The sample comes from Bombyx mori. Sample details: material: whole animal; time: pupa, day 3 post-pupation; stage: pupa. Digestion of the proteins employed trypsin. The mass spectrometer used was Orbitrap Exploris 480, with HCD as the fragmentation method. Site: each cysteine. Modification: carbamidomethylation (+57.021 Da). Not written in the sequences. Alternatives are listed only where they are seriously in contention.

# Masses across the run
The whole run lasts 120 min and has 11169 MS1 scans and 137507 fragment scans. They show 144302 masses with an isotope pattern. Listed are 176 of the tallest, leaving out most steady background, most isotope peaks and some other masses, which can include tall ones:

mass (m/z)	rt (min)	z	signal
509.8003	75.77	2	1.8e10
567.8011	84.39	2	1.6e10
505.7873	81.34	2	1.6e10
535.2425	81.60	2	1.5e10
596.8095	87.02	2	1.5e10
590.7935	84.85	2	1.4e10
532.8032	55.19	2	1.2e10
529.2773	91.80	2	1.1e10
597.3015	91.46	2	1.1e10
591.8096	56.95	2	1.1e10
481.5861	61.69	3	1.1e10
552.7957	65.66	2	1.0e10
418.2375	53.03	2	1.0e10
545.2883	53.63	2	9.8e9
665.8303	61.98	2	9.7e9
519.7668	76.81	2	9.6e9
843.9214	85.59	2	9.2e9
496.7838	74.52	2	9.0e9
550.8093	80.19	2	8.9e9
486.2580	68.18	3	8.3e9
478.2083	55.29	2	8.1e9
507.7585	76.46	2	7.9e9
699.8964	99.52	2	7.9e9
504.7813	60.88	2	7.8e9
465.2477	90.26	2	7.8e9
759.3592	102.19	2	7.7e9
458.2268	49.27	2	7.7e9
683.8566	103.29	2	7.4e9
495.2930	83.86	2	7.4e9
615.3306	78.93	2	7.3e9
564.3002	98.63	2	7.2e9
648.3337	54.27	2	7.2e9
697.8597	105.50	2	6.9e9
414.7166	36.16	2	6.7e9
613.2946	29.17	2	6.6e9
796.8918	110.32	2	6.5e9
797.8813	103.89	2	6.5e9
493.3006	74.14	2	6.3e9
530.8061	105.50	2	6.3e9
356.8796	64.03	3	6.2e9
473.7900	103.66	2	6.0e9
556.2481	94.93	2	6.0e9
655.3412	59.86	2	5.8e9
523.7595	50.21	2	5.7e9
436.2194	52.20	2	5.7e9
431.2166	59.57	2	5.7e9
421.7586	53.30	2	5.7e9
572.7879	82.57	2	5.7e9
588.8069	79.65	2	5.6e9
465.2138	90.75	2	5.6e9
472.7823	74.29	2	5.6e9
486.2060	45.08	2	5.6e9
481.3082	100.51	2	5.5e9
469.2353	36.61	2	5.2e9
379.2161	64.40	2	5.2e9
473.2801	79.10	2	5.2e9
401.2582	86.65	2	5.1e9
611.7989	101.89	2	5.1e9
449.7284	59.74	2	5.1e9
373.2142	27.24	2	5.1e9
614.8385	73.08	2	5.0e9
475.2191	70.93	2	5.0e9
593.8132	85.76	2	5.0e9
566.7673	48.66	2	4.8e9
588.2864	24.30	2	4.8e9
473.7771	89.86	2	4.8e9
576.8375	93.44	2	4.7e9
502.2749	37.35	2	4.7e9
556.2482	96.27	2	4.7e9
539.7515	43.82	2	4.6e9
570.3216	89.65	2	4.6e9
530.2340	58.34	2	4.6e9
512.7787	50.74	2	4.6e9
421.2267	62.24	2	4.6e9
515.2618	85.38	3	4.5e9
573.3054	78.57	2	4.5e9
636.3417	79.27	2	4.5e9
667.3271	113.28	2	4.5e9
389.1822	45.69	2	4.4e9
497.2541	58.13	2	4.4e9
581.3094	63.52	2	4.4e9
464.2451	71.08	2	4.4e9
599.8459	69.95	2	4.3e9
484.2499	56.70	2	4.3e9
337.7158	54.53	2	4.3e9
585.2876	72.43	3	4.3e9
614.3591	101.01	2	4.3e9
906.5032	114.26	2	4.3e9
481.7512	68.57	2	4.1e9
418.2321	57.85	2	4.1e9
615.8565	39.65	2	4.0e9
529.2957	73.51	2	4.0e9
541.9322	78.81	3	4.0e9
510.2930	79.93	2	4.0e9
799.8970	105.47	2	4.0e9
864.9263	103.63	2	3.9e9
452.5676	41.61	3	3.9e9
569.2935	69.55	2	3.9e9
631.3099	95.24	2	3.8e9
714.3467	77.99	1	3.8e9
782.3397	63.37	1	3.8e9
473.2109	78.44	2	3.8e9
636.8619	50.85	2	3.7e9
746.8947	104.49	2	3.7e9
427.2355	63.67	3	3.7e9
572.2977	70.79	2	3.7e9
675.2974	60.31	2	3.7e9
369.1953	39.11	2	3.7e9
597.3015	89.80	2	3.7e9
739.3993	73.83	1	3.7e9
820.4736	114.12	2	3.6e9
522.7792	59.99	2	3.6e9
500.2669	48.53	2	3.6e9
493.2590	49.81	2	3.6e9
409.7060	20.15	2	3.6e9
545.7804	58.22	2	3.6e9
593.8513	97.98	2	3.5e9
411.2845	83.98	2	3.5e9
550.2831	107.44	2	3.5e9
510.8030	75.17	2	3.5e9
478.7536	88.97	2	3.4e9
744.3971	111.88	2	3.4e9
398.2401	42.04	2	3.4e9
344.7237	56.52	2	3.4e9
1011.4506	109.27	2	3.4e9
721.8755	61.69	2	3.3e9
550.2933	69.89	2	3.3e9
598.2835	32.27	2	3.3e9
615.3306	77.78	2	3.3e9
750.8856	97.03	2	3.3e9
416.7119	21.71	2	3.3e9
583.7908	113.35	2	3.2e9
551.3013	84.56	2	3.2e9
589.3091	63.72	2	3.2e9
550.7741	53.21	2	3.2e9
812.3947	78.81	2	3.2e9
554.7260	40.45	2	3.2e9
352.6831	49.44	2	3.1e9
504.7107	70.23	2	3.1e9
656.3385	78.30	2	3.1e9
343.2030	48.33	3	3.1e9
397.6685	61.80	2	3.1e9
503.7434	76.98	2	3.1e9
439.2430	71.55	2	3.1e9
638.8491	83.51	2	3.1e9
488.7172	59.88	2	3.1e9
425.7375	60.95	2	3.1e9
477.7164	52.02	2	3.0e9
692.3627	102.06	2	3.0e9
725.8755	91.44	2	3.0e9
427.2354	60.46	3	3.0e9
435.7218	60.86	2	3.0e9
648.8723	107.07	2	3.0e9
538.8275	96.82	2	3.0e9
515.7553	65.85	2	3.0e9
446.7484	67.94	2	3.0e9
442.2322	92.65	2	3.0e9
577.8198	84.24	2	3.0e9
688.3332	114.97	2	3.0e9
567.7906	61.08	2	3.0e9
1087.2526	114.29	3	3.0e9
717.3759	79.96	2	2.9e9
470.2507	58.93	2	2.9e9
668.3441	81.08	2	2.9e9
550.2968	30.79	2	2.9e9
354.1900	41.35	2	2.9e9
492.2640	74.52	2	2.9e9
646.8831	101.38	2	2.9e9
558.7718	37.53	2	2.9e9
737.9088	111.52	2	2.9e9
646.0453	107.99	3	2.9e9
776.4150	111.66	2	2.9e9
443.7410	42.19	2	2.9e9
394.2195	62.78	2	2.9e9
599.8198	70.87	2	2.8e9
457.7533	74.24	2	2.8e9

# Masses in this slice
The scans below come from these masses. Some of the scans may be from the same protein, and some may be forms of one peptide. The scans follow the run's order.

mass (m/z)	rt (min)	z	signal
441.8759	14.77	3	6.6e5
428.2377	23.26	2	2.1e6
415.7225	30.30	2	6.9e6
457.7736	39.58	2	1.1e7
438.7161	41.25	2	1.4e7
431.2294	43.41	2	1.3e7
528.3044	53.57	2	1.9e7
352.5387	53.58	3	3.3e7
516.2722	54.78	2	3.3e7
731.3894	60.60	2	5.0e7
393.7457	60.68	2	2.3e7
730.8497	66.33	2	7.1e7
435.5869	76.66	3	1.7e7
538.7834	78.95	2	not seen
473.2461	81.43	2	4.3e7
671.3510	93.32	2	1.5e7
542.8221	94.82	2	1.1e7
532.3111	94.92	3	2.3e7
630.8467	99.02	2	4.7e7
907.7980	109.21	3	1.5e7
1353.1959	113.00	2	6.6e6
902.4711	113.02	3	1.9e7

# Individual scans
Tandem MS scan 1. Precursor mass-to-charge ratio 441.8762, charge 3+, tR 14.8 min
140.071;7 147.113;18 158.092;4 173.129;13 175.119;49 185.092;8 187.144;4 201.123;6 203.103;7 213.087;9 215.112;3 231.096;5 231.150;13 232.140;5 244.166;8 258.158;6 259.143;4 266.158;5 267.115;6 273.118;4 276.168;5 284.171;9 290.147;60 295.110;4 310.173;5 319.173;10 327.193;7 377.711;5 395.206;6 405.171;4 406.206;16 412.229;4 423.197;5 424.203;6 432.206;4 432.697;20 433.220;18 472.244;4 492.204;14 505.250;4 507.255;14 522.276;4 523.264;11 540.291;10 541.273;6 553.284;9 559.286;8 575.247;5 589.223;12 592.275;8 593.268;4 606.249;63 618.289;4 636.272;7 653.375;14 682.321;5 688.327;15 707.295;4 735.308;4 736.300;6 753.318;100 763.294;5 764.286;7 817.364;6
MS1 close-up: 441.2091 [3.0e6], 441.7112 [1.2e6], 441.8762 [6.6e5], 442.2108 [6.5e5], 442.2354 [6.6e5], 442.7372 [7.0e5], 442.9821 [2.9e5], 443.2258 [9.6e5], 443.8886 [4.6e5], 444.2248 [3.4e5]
Ions assigned: 175.119 y1, 406.206 y4, 688.327 b6, 507.255 y5, 319.173 y3, 559.286 b5, 541.273 b5-H2O, 817.364 b7, 575.247 b11++, 232.140 y2, 158.092 y1-NH3, 472.244 b4, 618.289 y6-H2O, 215.112 y2-NH3
Leading candidate: VRESSEETSSGR, 0.99
From: Heterochromatin protein 1 (733127, Q1HPP1)
Likely co-fragmented peptide: KFNSDDR/2 at m/z 441.21, with 290.147 y2, 405.171 y3, 492.204 y4, 592.275 b5, 606.249 y5, 753.318 y6

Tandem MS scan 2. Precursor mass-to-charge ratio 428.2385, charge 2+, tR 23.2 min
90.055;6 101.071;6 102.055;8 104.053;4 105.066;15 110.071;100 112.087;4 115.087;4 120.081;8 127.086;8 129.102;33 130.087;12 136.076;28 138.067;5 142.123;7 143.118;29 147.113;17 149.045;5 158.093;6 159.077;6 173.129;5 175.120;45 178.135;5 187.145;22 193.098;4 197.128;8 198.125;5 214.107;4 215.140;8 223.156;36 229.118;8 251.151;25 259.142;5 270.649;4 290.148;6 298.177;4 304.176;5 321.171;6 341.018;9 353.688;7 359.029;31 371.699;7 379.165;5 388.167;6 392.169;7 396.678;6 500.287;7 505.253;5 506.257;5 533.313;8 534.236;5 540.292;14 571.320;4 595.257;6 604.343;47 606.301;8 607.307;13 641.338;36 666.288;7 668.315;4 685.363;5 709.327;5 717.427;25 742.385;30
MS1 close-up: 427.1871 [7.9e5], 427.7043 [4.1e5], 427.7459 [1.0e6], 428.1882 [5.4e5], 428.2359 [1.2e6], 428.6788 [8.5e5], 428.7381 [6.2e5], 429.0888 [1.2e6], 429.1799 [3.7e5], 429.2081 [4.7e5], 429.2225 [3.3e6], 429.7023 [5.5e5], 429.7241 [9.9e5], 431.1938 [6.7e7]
Ions assigned: 110.071 imm. H, 175.120 y1, 641.338 y5, 742.385 y6, 187.145 a2, 540.292 y4, 215.140 b2, 197.128 b2-H2O, 371.699 y6++, 321.171 y5++, 158.093 y1-NH3, 290.148 y2, 270.649 y4++, 112.087 imm. R-NH3, 298.177 b3-H2O
Leading candidate: ITTLHDR, 0.65 / another sequence or form, 0.35
From: Connectin (A0A8R1WKU4), if the peptide is right

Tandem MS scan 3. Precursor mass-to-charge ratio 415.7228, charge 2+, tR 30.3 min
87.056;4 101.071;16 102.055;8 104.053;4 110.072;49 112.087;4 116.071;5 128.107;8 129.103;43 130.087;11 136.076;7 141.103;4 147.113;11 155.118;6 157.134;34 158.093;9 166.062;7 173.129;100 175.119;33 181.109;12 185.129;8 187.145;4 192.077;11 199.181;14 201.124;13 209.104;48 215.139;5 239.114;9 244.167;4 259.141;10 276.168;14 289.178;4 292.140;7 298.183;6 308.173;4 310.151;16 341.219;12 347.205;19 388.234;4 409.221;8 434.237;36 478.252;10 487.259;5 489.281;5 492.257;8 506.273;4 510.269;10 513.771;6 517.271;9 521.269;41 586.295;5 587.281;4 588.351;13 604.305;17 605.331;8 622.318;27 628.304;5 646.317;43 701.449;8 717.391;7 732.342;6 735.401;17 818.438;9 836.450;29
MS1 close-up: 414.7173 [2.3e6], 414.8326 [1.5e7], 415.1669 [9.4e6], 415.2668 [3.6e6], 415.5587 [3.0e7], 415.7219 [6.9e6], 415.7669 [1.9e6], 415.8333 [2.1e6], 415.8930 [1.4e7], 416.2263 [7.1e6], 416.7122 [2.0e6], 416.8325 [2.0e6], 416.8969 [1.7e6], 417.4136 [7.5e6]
Ions assigned: 646.317 y5, 157.134 a2, 175.119 y1, 259.141 y4++, 517.271 y4, 158.093 y1-NH3, 102.055 imm. E, 185.129 b2, 628.304 y5-H2O, 388.234 y3, 112.087 imm. R-NH3, 87.056 imm. N
Leading candidate: ALEENVR, 0.90
From: COP9 signalosome complex subunit 8 (101744476, A0A8R2HS66)
Likely co-fragmented peptide: TVAHTLTSSATR/3 at m/z 415.56, with 201.124 b2, 276.168 y2, 347.205 y3, 409.221 b4, 434.237 y4, 510.269 b5, 521.269 y5, 622.318 y6, 735.401 y7, 836.450 y8

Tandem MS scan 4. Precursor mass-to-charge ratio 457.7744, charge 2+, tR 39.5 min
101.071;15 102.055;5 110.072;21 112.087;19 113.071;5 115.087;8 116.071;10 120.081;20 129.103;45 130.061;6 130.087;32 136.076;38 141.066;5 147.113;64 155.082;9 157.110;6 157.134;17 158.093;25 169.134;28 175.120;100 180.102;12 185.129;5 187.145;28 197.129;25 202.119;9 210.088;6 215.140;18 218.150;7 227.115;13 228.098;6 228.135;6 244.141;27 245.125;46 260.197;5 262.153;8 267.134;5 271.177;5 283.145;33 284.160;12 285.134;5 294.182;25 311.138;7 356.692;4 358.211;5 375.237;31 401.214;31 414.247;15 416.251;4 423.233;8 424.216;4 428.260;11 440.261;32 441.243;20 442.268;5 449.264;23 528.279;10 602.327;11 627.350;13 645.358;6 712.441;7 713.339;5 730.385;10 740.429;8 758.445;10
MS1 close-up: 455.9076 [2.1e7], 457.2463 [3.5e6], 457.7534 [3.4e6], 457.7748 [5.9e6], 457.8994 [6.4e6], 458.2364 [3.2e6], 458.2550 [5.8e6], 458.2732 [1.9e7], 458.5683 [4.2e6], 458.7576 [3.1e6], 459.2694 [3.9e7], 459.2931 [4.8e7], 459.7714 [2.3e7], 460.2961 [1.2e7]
Ions assigned: 175.120 y1, 158.093 y1-NH3, 449.264 parent-NH3++, 112.087 imm. R-NH3, 627.350 b5, 758.445 y6, 528.279 b4, 740.429 b6, 712.441 a6, 157.110 y1-H2O, 645.358 y5, 102.055 imm. E, 271.177 y2-NH3
Leading candidate: RLEEVLR, 0.98
From: Exosome RNA helicase MTR4 (101743187, A0A8R2ASX2)

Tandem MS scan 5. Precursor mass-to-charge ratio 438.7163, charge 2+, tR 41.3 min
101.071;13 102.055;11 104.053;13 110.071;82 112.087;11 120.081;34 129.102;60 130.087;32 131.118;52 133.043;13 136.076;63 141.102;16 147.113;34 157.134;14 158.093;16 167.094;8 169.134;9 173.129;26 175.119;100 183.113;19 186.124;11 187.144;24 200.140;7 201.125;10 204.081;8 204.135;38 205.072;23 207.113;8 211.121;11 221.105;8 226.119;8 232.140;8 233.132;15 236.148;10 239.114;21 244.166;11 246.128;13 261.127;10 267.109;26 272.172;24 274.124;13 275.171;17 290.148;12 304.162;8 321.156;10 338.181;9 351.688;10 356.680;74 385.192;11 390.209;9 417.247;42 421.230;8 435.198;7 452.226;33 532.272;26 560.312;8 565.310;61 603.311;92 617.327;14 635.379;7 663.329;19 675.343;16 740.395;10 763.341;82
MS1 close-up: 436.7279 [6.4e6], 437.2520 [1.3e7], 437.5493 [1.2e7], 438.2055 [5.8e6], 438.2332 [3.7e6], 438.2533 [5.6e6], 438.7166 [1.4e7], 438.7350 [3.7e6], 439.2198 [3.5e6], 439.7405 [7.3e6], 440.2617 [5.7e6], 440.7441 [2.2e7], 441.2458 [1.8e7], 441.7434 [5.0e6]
Ions assigned: 175.119 y1, 603.311 y5, 763.341 y6, 417.247 y3, 532.272 y4, 158.093 y1-NH3, 246.128 a2, 274.124 b2, 133.043 imm. C(cam), 112.087 imm. R-NH3, 102.055 imm. E, 304.162 y2
Leading candidate: LCADLER, 0.95 / LCADIER, 0.05
From: COP9 signalosome complex subunit 8 (101744476, A0A8R2HS66)

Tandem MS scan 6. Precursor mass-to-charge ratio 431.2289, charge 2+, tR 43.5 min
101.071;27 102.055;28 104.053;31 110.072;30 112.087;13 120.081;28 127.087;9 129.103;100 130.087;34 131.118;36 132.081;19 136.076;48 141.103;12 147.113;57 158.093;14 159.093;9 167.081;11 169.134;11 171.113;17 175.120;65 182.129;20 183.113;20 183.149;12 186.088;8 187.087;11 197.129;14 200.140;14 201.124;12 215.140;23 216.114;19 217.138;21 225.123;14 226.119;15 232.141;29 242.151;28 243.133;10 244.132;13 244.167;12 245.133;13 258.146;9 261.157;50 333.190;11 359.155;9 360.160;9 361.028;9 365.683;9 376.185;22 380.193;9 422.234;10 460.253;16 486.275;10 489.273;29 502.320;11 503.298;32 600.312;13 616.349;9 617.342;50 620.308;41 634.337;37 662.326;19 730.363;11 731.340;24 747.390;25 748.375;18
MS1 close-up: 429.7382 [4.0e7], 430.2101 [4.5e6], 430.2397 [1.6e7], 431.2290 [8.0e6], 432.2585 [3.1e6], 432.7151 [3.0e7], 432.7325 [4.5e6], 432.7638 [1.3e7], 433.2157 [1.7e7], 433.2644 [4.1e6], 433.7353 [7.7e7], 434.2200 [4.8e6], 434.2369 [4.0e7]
Ions assigned: 129.103 y1-H2O, 147.113 y1, 261.157 y2, 620.308 y5, 130.087 y1-NH3, 104.053 imm. M, 489.273 y4, 242.151 b2, 101.071 imm. Q, 731.340 y6-NH3, 376.185 y3, 748.375 y6, 225.123 b2-NH3, 245.133 y4++, 244.132 y2-NH3, 730.363 y6-H2O, 486.275 b4, 360.160 int(MLD), 359.155 y3-NH3, 365.683 y6-H2O++
Leading candidate: IQMLDNK, 0.99
From: Connectin (A0A8R1WKU4)

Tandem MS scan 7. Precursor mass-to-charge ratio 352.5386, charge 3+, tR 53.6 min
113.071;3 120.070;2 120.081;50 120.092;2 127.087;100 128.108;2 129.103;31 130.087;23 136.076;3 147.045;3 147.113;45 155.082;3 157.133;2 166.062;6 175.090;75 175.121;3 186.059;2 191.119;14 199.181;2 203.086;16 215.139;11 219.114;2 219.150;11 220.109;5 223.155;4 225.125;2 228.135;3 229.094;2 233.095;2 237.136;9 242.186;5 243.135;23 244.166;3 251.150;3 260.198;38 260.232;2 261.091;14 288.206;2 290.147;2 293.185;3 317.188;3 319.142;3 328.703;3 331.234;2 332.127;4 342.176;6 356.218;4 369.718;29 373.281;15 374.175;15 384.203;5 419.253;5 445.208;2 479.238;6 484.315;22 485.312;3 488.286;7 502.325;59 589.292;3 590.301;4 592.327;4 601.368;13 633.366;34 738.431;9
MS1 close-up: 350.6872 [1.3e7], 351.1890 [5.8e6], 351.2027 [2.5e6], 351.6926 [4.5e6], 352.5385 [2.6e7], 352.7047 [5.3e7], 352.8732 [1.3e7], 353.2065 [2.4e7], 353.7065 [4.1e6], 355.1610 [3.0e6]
Ions assigned: 120.081 imm. F, 147.113 y1, 260.198 y2, 129.103 y1-H2O, 369.718 y6++, 130.087 y1-NH3, 191.119 a2, 601.368 y5, 738.431 y6, 488.286 y4, 479.238 int(HLNN), 342.176 int(LNN), 384.203 int(FVH), 242.186 y2-H2O, 419.253 y7++, 219.114 b2
Leading candidate: AFVHLNNLK, 0.99
From: Connectin (A0A8R1WKU4)

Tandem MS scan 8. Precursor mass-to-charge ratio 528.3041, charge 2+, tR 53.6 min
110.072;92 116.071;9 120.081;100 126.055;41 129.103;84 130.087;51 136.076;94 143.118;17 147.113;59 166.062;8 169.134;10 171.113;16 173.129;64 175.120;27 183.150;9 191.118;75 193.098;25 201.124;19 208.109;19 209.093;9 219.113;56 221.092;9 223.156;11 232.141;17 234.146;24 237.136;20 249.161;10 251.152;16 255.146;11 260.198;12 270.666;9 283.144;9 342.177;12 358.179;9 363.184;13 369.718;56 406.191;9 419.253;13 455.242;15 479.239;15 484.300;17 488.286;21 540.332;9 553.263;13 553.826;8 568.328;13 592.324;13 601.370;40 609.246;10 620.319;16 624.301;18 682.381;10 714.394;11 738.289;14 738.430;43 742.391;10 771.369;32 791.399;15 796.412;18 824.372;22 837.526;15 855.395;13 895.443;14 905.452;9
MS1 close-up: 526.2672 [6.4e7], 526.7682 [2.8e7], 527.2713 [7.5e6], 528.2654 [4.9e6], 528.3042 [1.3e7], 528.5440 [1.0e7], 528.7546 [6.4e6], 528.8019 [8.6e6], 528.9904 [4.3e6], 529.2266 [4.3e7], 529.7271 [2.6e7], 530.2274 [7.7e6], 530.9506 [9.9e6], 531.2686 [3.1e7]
The same neutral mass as scan 7, at another charge and at about the same time. Recurring here: scan 7's b2, y1, y2, y4, y5, y6, y6++ and y7++.
Ions assigned: 120.081 imm. F, 110.072 imm. H, 129.103 y1-H2O, 191.118 a2, 147.113 y1, 219.113 b2, 369.718 y6++, 130.087 y1-NH3, 738.430 y6, 601.370 y5, 488.286 y4, 237.136 int(VH), 796.412 b7, 251.152 int(HL), 479.239 int(HLNN), 455.242 b4, 568.328 b5, 419.253 y7++, 260.198 y2, 342.177 int(LNN), 223.156 int(HL-CO), 540.332 a5
Leading candidate: AFVHLNNLK, 0.99
From: Connectin (A0A8R1WKU4)

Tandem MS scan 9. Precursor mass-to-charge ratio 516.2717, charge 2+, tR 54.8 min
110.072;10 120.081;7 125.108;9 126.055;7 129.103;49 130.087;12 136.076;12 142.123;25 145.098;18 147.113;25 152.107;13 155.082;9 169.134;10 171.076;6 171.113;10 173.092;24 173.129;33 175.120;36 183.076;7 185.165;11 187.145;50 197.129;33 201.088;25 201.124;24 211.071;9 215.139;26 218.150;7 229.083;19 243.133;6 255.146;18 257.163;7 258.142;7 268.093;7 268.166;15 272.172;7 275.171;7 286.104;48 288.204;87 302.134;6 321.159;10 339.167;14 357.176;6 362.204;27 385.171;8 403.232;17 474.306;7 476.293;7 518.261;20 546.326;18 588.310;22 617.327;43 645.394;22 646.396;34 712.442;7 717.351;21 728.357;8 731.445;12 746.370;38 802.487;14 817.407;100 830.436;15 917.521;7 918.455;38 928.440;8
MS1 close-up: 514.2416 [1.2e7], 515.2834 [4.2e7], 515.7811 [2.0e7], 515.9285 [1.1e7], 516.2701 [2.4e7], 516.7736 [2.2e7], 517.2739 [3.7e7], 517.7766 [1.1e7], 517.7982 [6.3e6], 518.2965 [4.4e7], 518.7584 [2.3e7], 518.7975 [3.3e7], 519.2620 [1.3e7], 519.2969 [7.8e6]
Ions assigned: 817.407 y7, 288.204 y2, 187.145 a2, 617.327 y5, 746.370 y6, 918.455 y8, 175.120 y1, 197.129 b2-H2O, 215.139 b2, 201.088 int(AE), 173.092 int(TA), 518.261 y4, 145.098 int(TA-CO), 403.232 y3, 268.166 b3-H2O, 155.082 int(TA-H2O), 728.357 y6-H2O, 183.076 int(AE-H2O), 302.134 int(TAE)
Leading candidate: LTAEVDDLR, 0.99
From: A mucin-like protein with one putative transmembrane domain isoform1 (nsd-1, H9IWG5)

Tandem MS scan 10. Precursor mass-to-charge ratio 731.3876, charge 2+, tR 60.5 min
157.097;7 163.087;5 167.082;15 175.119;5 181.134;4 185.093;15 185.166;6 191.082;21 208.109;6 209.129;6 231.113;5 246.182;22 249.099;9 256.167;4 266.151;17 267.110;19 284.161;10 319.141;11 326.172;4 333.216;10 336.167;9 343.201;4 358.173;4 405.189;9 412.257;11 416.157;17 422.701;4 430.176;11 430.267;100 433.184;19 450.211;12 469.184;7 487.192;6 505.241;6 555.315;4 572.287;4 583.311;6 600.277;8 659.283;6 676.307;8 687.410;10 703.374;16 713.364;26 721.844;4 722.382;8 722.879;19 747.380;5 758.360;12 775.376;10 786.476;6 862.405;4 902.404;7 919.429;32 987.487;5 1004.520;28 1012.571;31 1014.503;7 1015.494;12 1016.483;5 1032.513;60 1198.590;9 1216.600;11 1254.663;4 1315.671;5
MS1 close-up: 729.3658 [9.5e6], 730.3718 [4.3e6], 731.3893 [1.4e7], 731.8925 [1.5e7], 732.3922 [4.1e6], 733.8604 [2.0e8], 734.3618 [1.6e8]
Ions assigned: no assignments
Leading candidate: none found

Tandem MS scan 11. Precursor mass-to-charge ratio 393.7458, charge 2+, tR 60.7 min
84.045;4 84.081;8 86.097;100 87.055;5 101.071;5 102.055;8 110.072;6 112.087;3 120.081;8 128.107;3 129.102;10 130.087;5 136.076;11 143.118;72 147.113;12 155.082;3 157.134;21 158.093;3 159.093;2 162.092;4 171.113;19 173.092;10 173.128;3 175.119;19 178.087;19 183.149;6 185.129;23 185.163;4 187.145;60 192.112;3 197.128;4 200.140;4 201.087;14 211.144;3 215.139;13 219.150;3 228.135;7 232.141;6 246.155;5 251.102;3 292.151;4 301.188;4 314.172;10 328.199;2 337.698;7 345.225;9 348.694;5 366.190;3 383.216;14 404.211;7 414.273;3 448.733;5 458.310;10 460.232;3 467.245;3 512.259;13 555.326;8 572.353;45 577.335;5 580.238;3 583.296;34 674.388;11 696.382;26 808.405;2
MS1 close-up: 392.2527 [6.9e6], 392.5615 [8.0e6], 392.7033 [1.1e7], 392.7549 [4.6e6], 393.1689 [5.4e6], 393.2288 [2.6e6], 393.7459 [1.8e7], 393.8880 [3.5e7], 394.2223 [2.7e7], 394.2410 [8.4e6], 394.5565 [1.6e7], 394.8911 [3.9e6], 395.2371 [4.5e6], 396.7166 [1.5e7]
Ions assigned: 86.097 imm. L/I, 187.145 a2, 572.353 y5, 175.119 y1, 215.139 b2, 458.310 y4, 345.225 y3, 555.326 y5-NH3, 232.141 y2, 87.055 imm. N, 301.188 a3, 197.128 b2-H2O, 158.093 y1-NH3, 112.087 imm. R-NH3, 328.199 y3-NH3
Leading candidate: TLNLIGR, 0.99
From: COP9 signalosome complex subunit 8 (101744476, A0A8R2HS66)
Likely co-fragmented peptide: AVLAELAEHAR/3 at m/z 393.89, with 171.113 b2, 246.155 y2, 383.216 y3, 512.259 y4, 583.296 y5, 696.382 y6

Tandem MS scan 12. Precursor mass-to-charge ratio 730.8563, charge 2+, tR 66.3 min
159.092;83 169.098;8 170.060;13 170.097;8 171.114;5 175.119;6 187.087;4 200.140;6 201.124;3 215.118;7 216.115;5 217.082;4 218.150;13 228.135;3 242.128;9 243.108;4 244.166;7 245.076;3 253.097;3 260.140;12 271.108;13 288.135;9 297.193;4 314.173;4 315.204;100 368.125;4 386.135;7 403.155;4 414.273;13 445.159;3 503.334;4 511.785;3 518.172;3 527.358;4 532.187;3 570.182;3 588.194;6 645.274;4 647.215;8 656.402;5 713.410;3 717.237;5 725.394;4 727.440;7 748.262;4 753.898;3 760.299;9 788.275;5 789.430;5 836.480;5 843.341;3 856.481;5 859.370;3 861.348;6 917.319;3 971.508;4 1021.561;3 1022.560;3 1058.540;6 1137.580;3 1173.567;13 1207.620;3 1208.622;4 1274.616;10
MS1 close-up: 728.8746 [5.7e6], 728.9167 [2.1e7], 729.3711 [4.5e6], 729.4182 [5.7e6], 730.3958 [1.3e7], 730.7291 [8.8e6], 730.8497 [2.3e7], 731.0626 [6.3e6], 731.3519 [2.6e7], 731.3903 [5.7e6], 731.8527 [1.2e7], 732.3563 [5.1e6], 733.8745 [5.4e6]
Ions assigned: 315.204 y3, 159.092 imm. W, 1173.567 y11, 218.150 y2, 414.273 y4, 260.140 a2, 1274.616 y12, 288.135 b2, 169.098 int(PA), 727.440 y7, 1058.540 y10, 200.140 y2-H2O, 656.402 y6, 856.481 y8, 971.508 y9, 527.358 y5, 217.082 int(TD), 297.193 y3-H2O, 314.173 int(AEL), 445.159 int(DEAE), 245.076 int(DE), 201.124 y2-NH3
Leading candidate: WTDSDEAELVPAK, 0.90
From: Heterochromatin protein 1 (733127, Q1HPP1)

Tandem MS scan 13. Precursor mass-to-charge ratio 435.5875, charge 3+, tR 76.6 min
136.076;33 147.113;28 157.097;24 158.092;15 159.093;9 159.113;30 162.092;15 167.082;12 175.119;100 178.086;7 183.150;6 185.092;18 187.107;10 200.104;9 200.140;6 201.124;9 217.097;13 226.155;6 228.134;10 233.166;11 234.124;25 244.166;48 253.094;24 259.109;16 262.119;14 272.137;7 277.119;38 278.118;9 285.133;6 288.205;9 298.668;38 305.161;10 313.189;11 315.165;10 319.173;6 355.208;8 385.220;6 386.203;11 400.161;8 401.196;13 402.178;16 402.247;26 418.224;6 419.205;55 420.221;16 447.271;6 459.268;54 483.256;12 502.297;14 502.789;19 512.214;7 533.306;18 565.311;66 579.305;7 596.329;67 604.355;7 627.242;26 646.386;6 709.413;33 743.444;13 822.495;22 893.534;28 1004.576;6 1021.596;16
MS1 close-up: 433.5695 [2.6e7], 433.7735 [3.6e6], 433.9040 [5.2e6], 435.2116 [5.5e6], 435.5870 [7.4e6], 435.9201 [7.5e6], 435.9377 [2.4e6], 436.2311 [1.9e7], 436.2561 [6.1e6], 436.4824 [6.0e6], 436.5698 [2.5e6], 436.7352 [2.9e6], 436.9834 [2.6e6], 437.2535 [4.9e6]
Ions assigned: 175.119 y1, 459.268 y4, 298.668 y5++, 159.113 int(SV-CO), 893.534 y8, 402.247 y3, 157.097 a2, 822.495 y7, 502.789 y9-NH3++, 185.092 b2, 1021.596 y9, 158.092 y1-NH3, 167.082 b2-H2O, 483.256 b5, 386.203 int(SVQA), 313.189 int(QAL), 228.134 int(VQ), 187.107 int(SV), 315.165 int(SVQ), 200.104 int(QA), 355.208 y6++, 604.355 y11++, 272.137 y2-NH3, 200.140 int(VQ-CO), 447.271 y8++, 385.220 y3-NH3
Leading candidate: PSVQALIHGLNR, 0.99
From: 26S proteasome non-ATPase regulatory subunit 14 (692958, Q2F5N7)

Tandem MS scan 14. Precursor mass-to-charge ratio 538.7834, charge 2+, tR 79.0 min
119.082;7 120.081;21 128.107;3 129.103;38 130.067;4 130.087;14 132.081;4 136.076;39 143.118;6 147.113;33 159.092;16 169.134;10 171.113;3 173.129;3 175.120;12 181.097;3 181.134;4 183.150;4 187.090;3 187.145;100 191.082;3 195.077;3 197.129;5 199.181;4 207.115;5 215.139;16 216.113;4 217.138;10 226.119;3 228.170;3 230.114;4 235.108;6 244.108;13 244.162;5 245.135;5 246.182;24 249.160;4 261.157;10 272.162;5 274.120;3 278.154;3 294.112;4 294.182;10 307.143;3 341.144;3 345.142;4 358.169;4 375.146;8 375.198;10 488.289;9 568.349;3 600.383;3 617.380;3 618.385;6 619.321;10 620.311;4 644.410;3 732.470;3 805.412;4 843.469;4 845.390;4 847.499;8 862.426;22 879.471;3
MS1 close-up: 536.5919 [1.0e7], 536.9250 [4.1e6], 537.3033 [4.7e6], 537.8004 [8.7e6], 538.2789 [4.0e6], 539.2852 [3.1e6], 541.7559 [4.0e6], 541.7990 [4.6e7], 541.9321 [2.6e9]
Ions assigned: 187.145 a2, 129.103 y1-H2O, 147.113 y1, 862.426 y7, 215.139 b2, 159.092 imm. W, 130.087 y1-NH3, 244.108 int(GW), 375.198 y3, 619.321 y5, 217.138 int(ML-CO), 261.157 y2, 488.289 y4, 143.118 int(LG-CO), 245.135 int(ML), 244.162 a3, 197.129 b2-H2O, 272.162 b3, 216.113 int(GW-CO), 358.169 y3-NH3, 845.390 y7-NH3, 805.412 y6, 171.113 int(LG)
Leading candidate: TLGWMLNNK, 0.99
From: A mucin-like protein with one putative transmembrane domain isoform1 (nsd-1, H9IWG5)

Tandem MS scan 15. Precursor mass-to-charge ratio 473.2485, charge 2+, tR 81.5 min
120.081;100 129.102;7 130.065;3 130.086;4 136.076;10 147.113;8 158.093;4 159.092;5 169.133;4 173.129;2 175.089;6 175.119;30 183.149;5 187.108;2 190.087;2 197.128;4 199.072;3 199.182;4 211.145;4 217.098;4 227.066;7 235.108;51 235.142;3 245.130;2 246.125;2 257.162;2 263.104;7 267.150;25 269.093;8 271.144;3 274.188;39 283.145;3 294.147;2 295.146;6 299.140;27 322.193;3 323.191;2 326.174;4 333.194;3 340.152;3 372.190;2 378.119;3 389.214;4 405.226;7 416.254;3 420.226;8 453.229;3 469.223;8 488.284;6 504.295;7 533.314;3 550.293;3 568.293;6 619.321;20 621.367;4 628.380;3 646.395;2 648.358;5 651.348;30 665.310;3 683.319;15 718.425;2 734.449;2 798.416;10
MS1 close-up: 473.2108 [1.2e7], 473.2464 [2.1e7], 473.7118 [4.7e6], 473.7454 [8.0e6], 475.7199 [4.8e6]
Ions assigned: 120.081 imm. F, 274.188 y2, 651.348 y5, 175.119 y1, 267.150 a2, 136.076 imm. Y, 798.416 y6, 295.146 b2, 488.284 y4, 158.093 y1-NH3, 326.174 y5++, 389.214 y3, 257.162 y2-NH3, 372.190 y3-NH3
Leading candidate: FFYVDVR, 0.90
From: Connectin (A0A8R1WKU4)

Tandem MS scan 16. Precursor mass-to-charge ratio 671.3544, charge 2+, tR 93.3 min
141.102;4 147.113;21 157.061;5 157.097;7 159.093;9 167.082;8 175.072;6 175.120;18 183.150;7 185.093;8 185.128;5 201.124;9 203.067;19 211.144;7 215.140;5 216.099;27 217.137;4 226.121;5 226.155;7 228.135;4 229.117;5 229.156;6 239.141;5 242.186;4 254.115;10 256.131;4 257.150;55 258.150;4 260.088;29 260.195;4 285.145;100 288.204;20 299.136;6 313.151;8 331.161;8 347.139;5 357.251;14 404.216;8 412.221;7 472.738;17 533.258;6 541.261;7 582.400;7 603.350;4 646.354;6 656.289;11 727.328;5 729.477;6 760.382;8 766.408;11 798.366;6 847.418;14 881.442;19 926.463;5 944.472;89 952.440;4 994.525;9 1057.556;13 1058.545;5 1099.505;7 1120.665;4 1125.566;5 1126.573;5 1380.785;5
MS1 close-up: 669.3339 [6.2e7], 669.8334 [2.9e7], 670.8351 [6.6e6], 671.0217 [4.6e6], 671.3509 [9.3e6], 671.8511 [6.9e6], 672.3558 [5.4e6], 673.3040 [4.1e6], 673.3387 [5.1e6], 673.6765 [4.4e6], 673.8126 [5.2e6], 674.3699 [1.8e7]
Ions assigned: no assignments
Leading candidate: not identified

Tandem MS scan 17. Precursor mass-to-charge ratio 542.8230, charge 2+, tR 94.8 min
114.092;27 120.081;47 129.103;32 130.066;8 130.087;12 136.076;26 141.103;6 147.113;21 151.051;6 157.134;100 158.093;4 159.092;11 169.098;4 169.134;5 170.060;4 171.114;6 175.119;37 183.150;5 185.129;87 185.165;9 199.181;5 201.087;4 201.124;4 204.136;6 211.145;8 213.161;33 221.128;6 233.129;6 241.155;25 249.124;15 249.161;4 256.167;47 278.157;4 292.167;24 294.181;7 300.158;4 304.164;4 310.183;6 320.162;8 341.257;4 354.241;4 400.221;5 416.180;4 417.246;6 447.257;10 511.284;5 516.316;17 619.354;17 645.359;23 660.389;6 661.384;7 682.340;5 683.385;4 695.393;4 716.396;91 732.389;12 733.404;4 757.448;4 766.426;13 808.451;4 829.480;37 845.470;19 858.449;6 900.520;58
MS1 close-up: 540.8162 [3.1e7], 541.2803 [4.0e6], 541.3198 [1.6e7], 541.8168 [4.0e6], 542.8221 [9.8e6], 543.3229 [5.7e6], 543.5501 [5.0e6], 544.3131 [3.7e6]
Ions assigned: 157.134 a2, 716.396 y6, 185.129 b2, 900.520 y8, 256.167 b3, 829.480 y7, 175.119 y1, 213.161 int(VL), 645.359 y5, 516.316 y4, 185.165 int(VL-CO), 417.246 y3, 400.221 y3-NH3, 201.087 int(AE), 304.164 y2, 300.158 int(AEV), 158.093 y1-NH3
Leading candidate: ALAIAEVLER, 0.99
From: Carboxylesterase type B domain-containing protein (A0A8R2ARX8)

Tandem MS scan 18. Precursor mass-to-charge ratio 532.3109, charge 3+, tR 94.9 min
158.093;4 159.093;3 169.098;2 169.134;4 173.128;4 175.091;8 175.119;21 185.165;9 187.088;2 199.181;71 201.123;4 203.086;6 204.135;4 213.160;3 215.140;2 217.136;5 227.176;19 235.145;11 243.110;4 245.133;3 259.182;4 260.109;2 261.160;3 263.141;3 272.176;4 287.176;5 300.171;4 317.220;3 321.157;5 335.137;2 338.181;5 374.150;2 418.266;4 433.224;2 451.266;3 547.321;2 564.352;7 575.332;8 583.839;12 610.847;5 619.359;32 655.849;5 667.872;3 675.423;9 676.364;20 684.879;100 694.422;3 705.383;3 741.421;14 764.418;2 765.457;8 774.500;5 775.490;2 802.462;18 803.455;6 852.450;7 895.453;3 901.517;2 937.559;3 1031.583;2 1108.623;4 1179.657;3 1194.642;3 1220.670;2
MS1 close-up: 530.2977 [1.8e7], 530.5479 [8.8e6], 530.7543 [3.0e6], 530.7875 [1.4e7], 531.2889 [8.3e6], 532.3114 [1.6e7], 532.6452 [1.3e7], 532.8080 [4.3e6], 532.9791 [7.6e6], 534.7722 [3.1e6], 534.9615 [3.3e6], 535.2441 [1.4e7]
Ions assigned: no assignments
Leading candidate: unidentified

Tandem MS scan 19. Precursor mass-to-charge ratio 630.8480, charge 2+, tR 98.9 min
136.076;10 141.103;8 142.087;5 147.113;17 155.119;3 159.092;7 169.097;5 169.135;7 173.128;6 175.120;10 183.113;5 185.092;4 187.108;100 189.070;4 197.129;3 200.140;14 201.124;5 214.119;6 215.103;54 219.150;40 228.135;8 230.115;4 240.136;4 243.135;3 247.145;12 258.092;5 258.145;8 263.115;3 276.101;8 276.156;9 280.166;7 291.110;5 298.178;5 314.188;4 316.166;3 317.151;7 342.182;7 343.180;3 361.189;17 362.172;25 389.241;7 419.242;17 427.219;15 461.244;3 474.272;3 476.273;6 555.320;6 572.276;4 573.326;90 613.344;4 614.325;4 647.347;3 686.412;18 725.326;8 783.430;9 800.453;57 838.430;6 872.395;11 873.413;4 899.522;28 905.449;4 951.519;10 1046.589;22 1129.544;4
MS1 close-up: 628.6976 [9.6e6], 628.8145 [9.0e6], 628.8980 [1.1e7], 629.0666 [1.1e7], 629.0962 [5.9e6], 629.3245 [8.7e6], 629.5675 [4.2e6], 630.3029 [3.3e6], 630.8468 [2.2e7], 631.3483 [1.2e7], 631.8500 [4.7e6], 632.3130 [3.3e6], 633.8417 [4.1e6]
Ions assigned: 187.108 a2, 573.326 y5, 800.453 y7, 215.103 b2, 219.150 int(VF-CO), 899.522 y8, 362.172 b3, 1046.589 y9, 686.412 y6, 147.113 y1, 361.189 int(FVN), 427.219 int(PSLE), 200.140 int(NL-CO), 247.145 int(VF), 276.156 y2, 783.430 y7-NH3, 258.145 y2-H2O, 228.135 int(NL), 280.166 int(LPS-H2O), 389.241 y3, 476.273 y4, 555.320 y5-H2O, 173.128 int(SL-CO), 214.119 int(VN), 183.113 int(SL-H2O), 298.178 int(LPS), 201.124 int(SL), 185.092 int(PS), 243.135 int(LE), 461.244 b4, 474.272 int(FVNL)
Leading candidate: DVFVNLPSLEK, 0.99
From: Connectin (A0A8R1WKU4)

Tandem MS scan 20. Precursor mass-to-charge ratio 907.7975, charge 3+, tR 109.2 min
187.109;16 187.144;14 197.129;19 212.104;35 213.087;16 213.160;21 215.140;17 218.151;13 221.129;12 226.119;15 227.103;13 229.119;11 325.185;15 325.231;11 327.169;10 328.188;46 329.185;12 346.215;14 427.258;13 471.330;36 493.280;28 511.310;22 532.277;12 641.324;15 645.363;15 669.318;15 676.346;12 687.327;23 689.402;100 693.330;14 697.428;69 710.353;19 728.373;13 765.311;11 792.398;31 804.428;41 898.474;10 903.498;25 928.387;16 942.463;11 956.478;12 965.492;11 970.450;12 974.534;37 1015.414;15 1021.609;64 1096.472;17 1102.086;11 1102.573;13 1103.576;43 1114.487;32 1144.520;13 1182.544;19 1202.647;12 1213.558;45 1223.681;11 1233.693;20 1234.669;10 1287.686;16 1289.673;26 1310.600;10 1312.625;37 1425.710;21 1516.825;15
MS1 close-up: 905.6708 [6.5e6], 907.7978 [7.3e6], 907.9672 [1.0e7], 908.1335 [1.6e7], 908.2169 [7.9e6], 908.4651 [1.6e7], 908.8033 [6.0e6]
Ions assigned: 689.402 y6, 328.188 b3, 1103.576 y10, 804.428 y7, 974.534 y9, 792.398 b7, 493.280 y4, 1289.673 y12, 903.498 y8, 213.160 b2, 645.363 b6, 427.258 b4, 218.151 y2, 329.185 y3-NH3, 1202.647 y11, 327.169 int(PQT)
Leading candidate: VIDVFAM[+15.9949]PQTGTGVSVEAVDPVFQAK, 0.99
From: 26S proteasome non-ATPase regulatory subunit 14 (692958, Q2F5N7)

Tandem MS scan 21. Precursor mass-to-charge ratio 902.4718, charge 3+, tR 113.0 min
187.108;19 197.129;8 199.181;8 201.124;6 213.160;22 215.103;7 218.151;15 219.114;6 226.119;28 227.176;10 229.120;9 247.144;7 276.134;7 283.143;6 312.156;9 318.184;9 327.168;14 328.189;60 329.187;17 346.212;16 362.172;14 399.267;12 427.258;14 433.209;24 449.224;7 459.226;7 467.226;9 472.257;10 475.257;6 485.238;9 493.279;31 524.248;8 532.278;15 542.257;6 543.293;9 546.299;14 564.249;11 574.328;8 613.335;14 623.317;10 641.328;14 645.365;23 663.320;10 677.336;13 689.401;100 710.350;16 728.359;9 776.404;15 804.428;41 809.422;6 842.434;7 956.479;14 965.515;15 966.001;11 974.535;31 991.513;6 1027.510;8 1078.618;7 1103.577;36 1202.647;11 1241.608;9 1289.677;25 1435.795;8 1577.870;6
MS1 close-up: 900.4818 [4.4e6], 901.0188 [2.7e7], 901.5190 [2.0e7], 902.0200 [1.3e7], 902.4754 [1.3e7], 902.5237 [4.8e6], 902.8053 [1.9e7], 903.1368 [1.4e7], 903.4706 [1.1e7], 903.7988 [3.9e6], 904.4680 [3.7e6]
Relative to scan 20, this peptide measures about 15.98 Da lighter. The peaks in common include scan 20's y2, y4, y6, y7, y9, y10, y11 and y12. Shifted by that mass: that scan's b7 to 776.404.
Ions assigned: 689.401 y6, 328.189 b3, 804.428 y7, 1103.577 y10, 974.535 y9, 493.279 y4, 226.119 int(PQ), 1289.677 y12, 433.209 int(DVFA), 645.365 b6, 213.160 b2, 187.108 int(VS), 329.187 y3-NH3, 346.212 y3, 218.151 y2, 776.404 b7, 327.168 int(PQT), 362.172 int(DVF), 427.258 b4, 1202.647 y11, 472.257 int(PVFQ), 229.120 int(ID), 318.184 int(VFA), 485.238 int(PQTGT), 312.156 int(VDP), 543.293 y10-H2O++, 197.129 int(PV), 574.328 b5, 459.226 int(DPVF), 276.134 int(FQ), 247.144 y4++, 449.224 int(VFAM), 215.103 int(DV), 475.257 int(IDVF), 542.257 int(PQTGTG), 219.114 int(FA), 201.124 y2-NH3
Leading candidate: VIDVFAMPQTGTGVSVEAVDPVFQAK, 0.99
From: 26S proteasome non-ATPase regulatory subunit 14 (692958, Q2F5N7)

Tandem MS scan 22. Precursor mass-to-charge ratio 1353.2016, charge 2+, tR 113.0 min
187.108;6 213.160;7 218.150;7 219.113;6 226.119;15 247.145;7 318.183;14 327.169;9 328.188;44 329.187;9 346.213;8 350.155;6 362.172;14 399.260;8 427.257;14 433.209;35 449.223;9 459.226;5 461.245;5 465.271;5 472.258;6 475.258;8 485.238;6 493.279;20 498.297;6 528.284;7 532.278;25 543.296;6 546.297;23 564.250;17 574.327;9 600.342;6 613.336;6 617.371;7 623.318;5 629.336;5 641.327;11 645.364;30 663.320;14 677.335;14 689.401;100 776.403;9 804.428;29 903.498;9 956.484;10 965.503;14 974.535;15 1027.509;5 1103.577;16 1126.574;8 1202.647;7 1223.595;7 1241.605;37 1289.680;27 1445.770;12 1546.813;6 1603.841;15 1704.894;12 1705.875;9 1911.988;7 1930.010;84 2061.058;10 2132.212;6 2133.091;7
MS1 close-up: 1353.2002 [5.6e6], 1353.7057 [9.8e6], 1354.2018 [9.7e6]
Same neutral mass as scan 21, in a different charge state and at about the same time. The peaks in common include that scan's y3, y4, y6, y7, y9, y10, y11 and y12.
Ions assigned: 689.401 y6, 1930.010 y19, 328.188 b3, 433.209 int(DVFA), 645.364 b6, 804.428 y7, 1289.680 y12, 493.279 y4, 1103.577 y10, 1603.841 y16, 974.535 y9, 226.119 int(PQ), 318.183 int(VFA), 965.503 y19++, 362.172 int(DVF), 427.257 b4, 1445.770 y14, 1704.894 y17, 2061.058 y20, 327.169 int(PQT), 449.223 int(VFAM), 903.498 y8, 329.187 y3-NH3, 574.327 b5, 776.403 b7, 346.213 y3, 399.260 a4, 475.258 int(IDVF), 218.150 y2, 213.160 b2, 247.145 int(VF), 1202.647 y11, 1911.988 y19-H2O, 617.371 a6, 1546.813 y15, 219.113 int(FA), 485.238 int(PQTGT), 350.155 int(FAM), 187.108 int(VS), 472.258 int(PVFQ), 543.296 int(PVFQA), 459.226 int(DPVF)
Leading candidate: VIDVFAMPQTGTGVSVEAVDPVFQAK, 0.99
From: 26S proteasome non-ATPase regulatory subunit 14 (692958, Q2F5N7)

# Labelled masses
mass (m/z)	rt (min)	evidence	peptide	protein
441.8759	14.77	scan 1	VRESSEETSSGR	Heterochromatin protein 1 (Q1HPP1)
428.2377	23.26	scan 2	ITTLHDR (uncertain)	Connectin (A0A8R1WKU4), if the peptide is right
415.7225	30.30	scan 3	ALEENVR	COP9 signalosome complex subunit 8 (A0A8R2HS66)
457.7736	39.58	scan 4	RLEEVLR	Exosome RNA helicase MTR4 (A0A8R2ASX2)
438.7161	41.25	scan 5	LCADLER	COP9 signalosome complex subunit 8 (A0A8R2HS66)
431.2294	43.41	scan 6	IQMLDNK	Connectin (A0A8R1WKU4)
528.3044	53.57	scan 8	AFVHLNNLK	Connectin (A0A8R1WKU4)
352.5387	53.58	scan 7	AFVHLNNLK	Connectin (A0A8R1WKU4)
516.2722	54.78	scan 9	LTAEVDDLR	nsd-1
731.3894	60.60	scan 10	not assigned	-
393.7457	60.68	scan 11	TLNLIGR	COP9 signalosome complex subunit 8 (A0A8R2HS66)
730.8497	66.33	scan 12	WTDSDEAELVPAK	Heterochromatin protein 1 (Q1HPP1)
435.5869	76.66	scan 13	PSVQALIHGLNR	26S proteasome non-ATPase regulatory subunit 14 (Q2F5N7)
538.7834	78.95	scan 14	TLGWMLNNK	nsd-1
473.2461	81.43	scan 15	FFYVDVR	Connectin (A0A8R1WKU4)
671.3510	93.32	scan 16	not assigned	-
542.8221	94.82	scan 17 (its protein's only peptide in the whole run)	ALAIAEVLER	Carboxylesterase type B domain-containing protein (A0A8R2ARX8) (rests on one peptide)
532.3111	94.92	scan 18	not assigned	-
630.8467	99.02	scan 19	DVFVNLPSLEK	Connectin (A0A8R1WKU4)
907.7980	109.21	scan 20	VIDVFAM[+15.9949]PQTGTGVSVEAVDPVFQAK	26S proteasome non-ATPase regulatory subunit 14 (Q2F5N7)
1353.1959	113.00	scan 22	VIDVFAMPQTGTGVSVEAVDPVFQAK	26S proteasome non-ATPase regulatory subunit 14 (Q2F5N7)
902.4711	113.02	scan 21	VIDVFAMPQTGTGVSVEAVDPVFQAK	26S proteasome non-ATPase regulatory subunit 14 (Q2F5N7)

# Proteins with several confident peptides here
- Scans 1 and 12: 2 peptides of Heterochromatin protein 1 (733127, Q1HPP1). These scans cover residues 87-98 and 152-164 of its 191 residues.
- Scans 3, 5 and 11: 3 peptides of COP9 signalosome complex subunit 8 (101744476, A0A8R2HS66). These scans cover residues 8-14, 100-106 and 109-115 of its 185 residues.
- Scans 6, 7, 8, 15 and 19: 4 peptides of Connectin (A0A8R1WKU4). These scans cover residues 180-190, 205-213, 270-276 and 426-432 of its 571 residues. Scan 2 may belong here too.
- Scans 9 and 14: 2 peptides of A mucin-like protein with one putative transmembrane domain isoform1 (nsd-1, H9IWG5). These scans cover residues 13-21 and 47-55 of its 155 residues.
- Scans 13, 20, 21 and 22: 2 peptides of 26S proteasome non-ATPase regulatory subunit 14 (692958, Q2F5N7). These scans cover residues 70-95 and 188-199 of its 311 residues.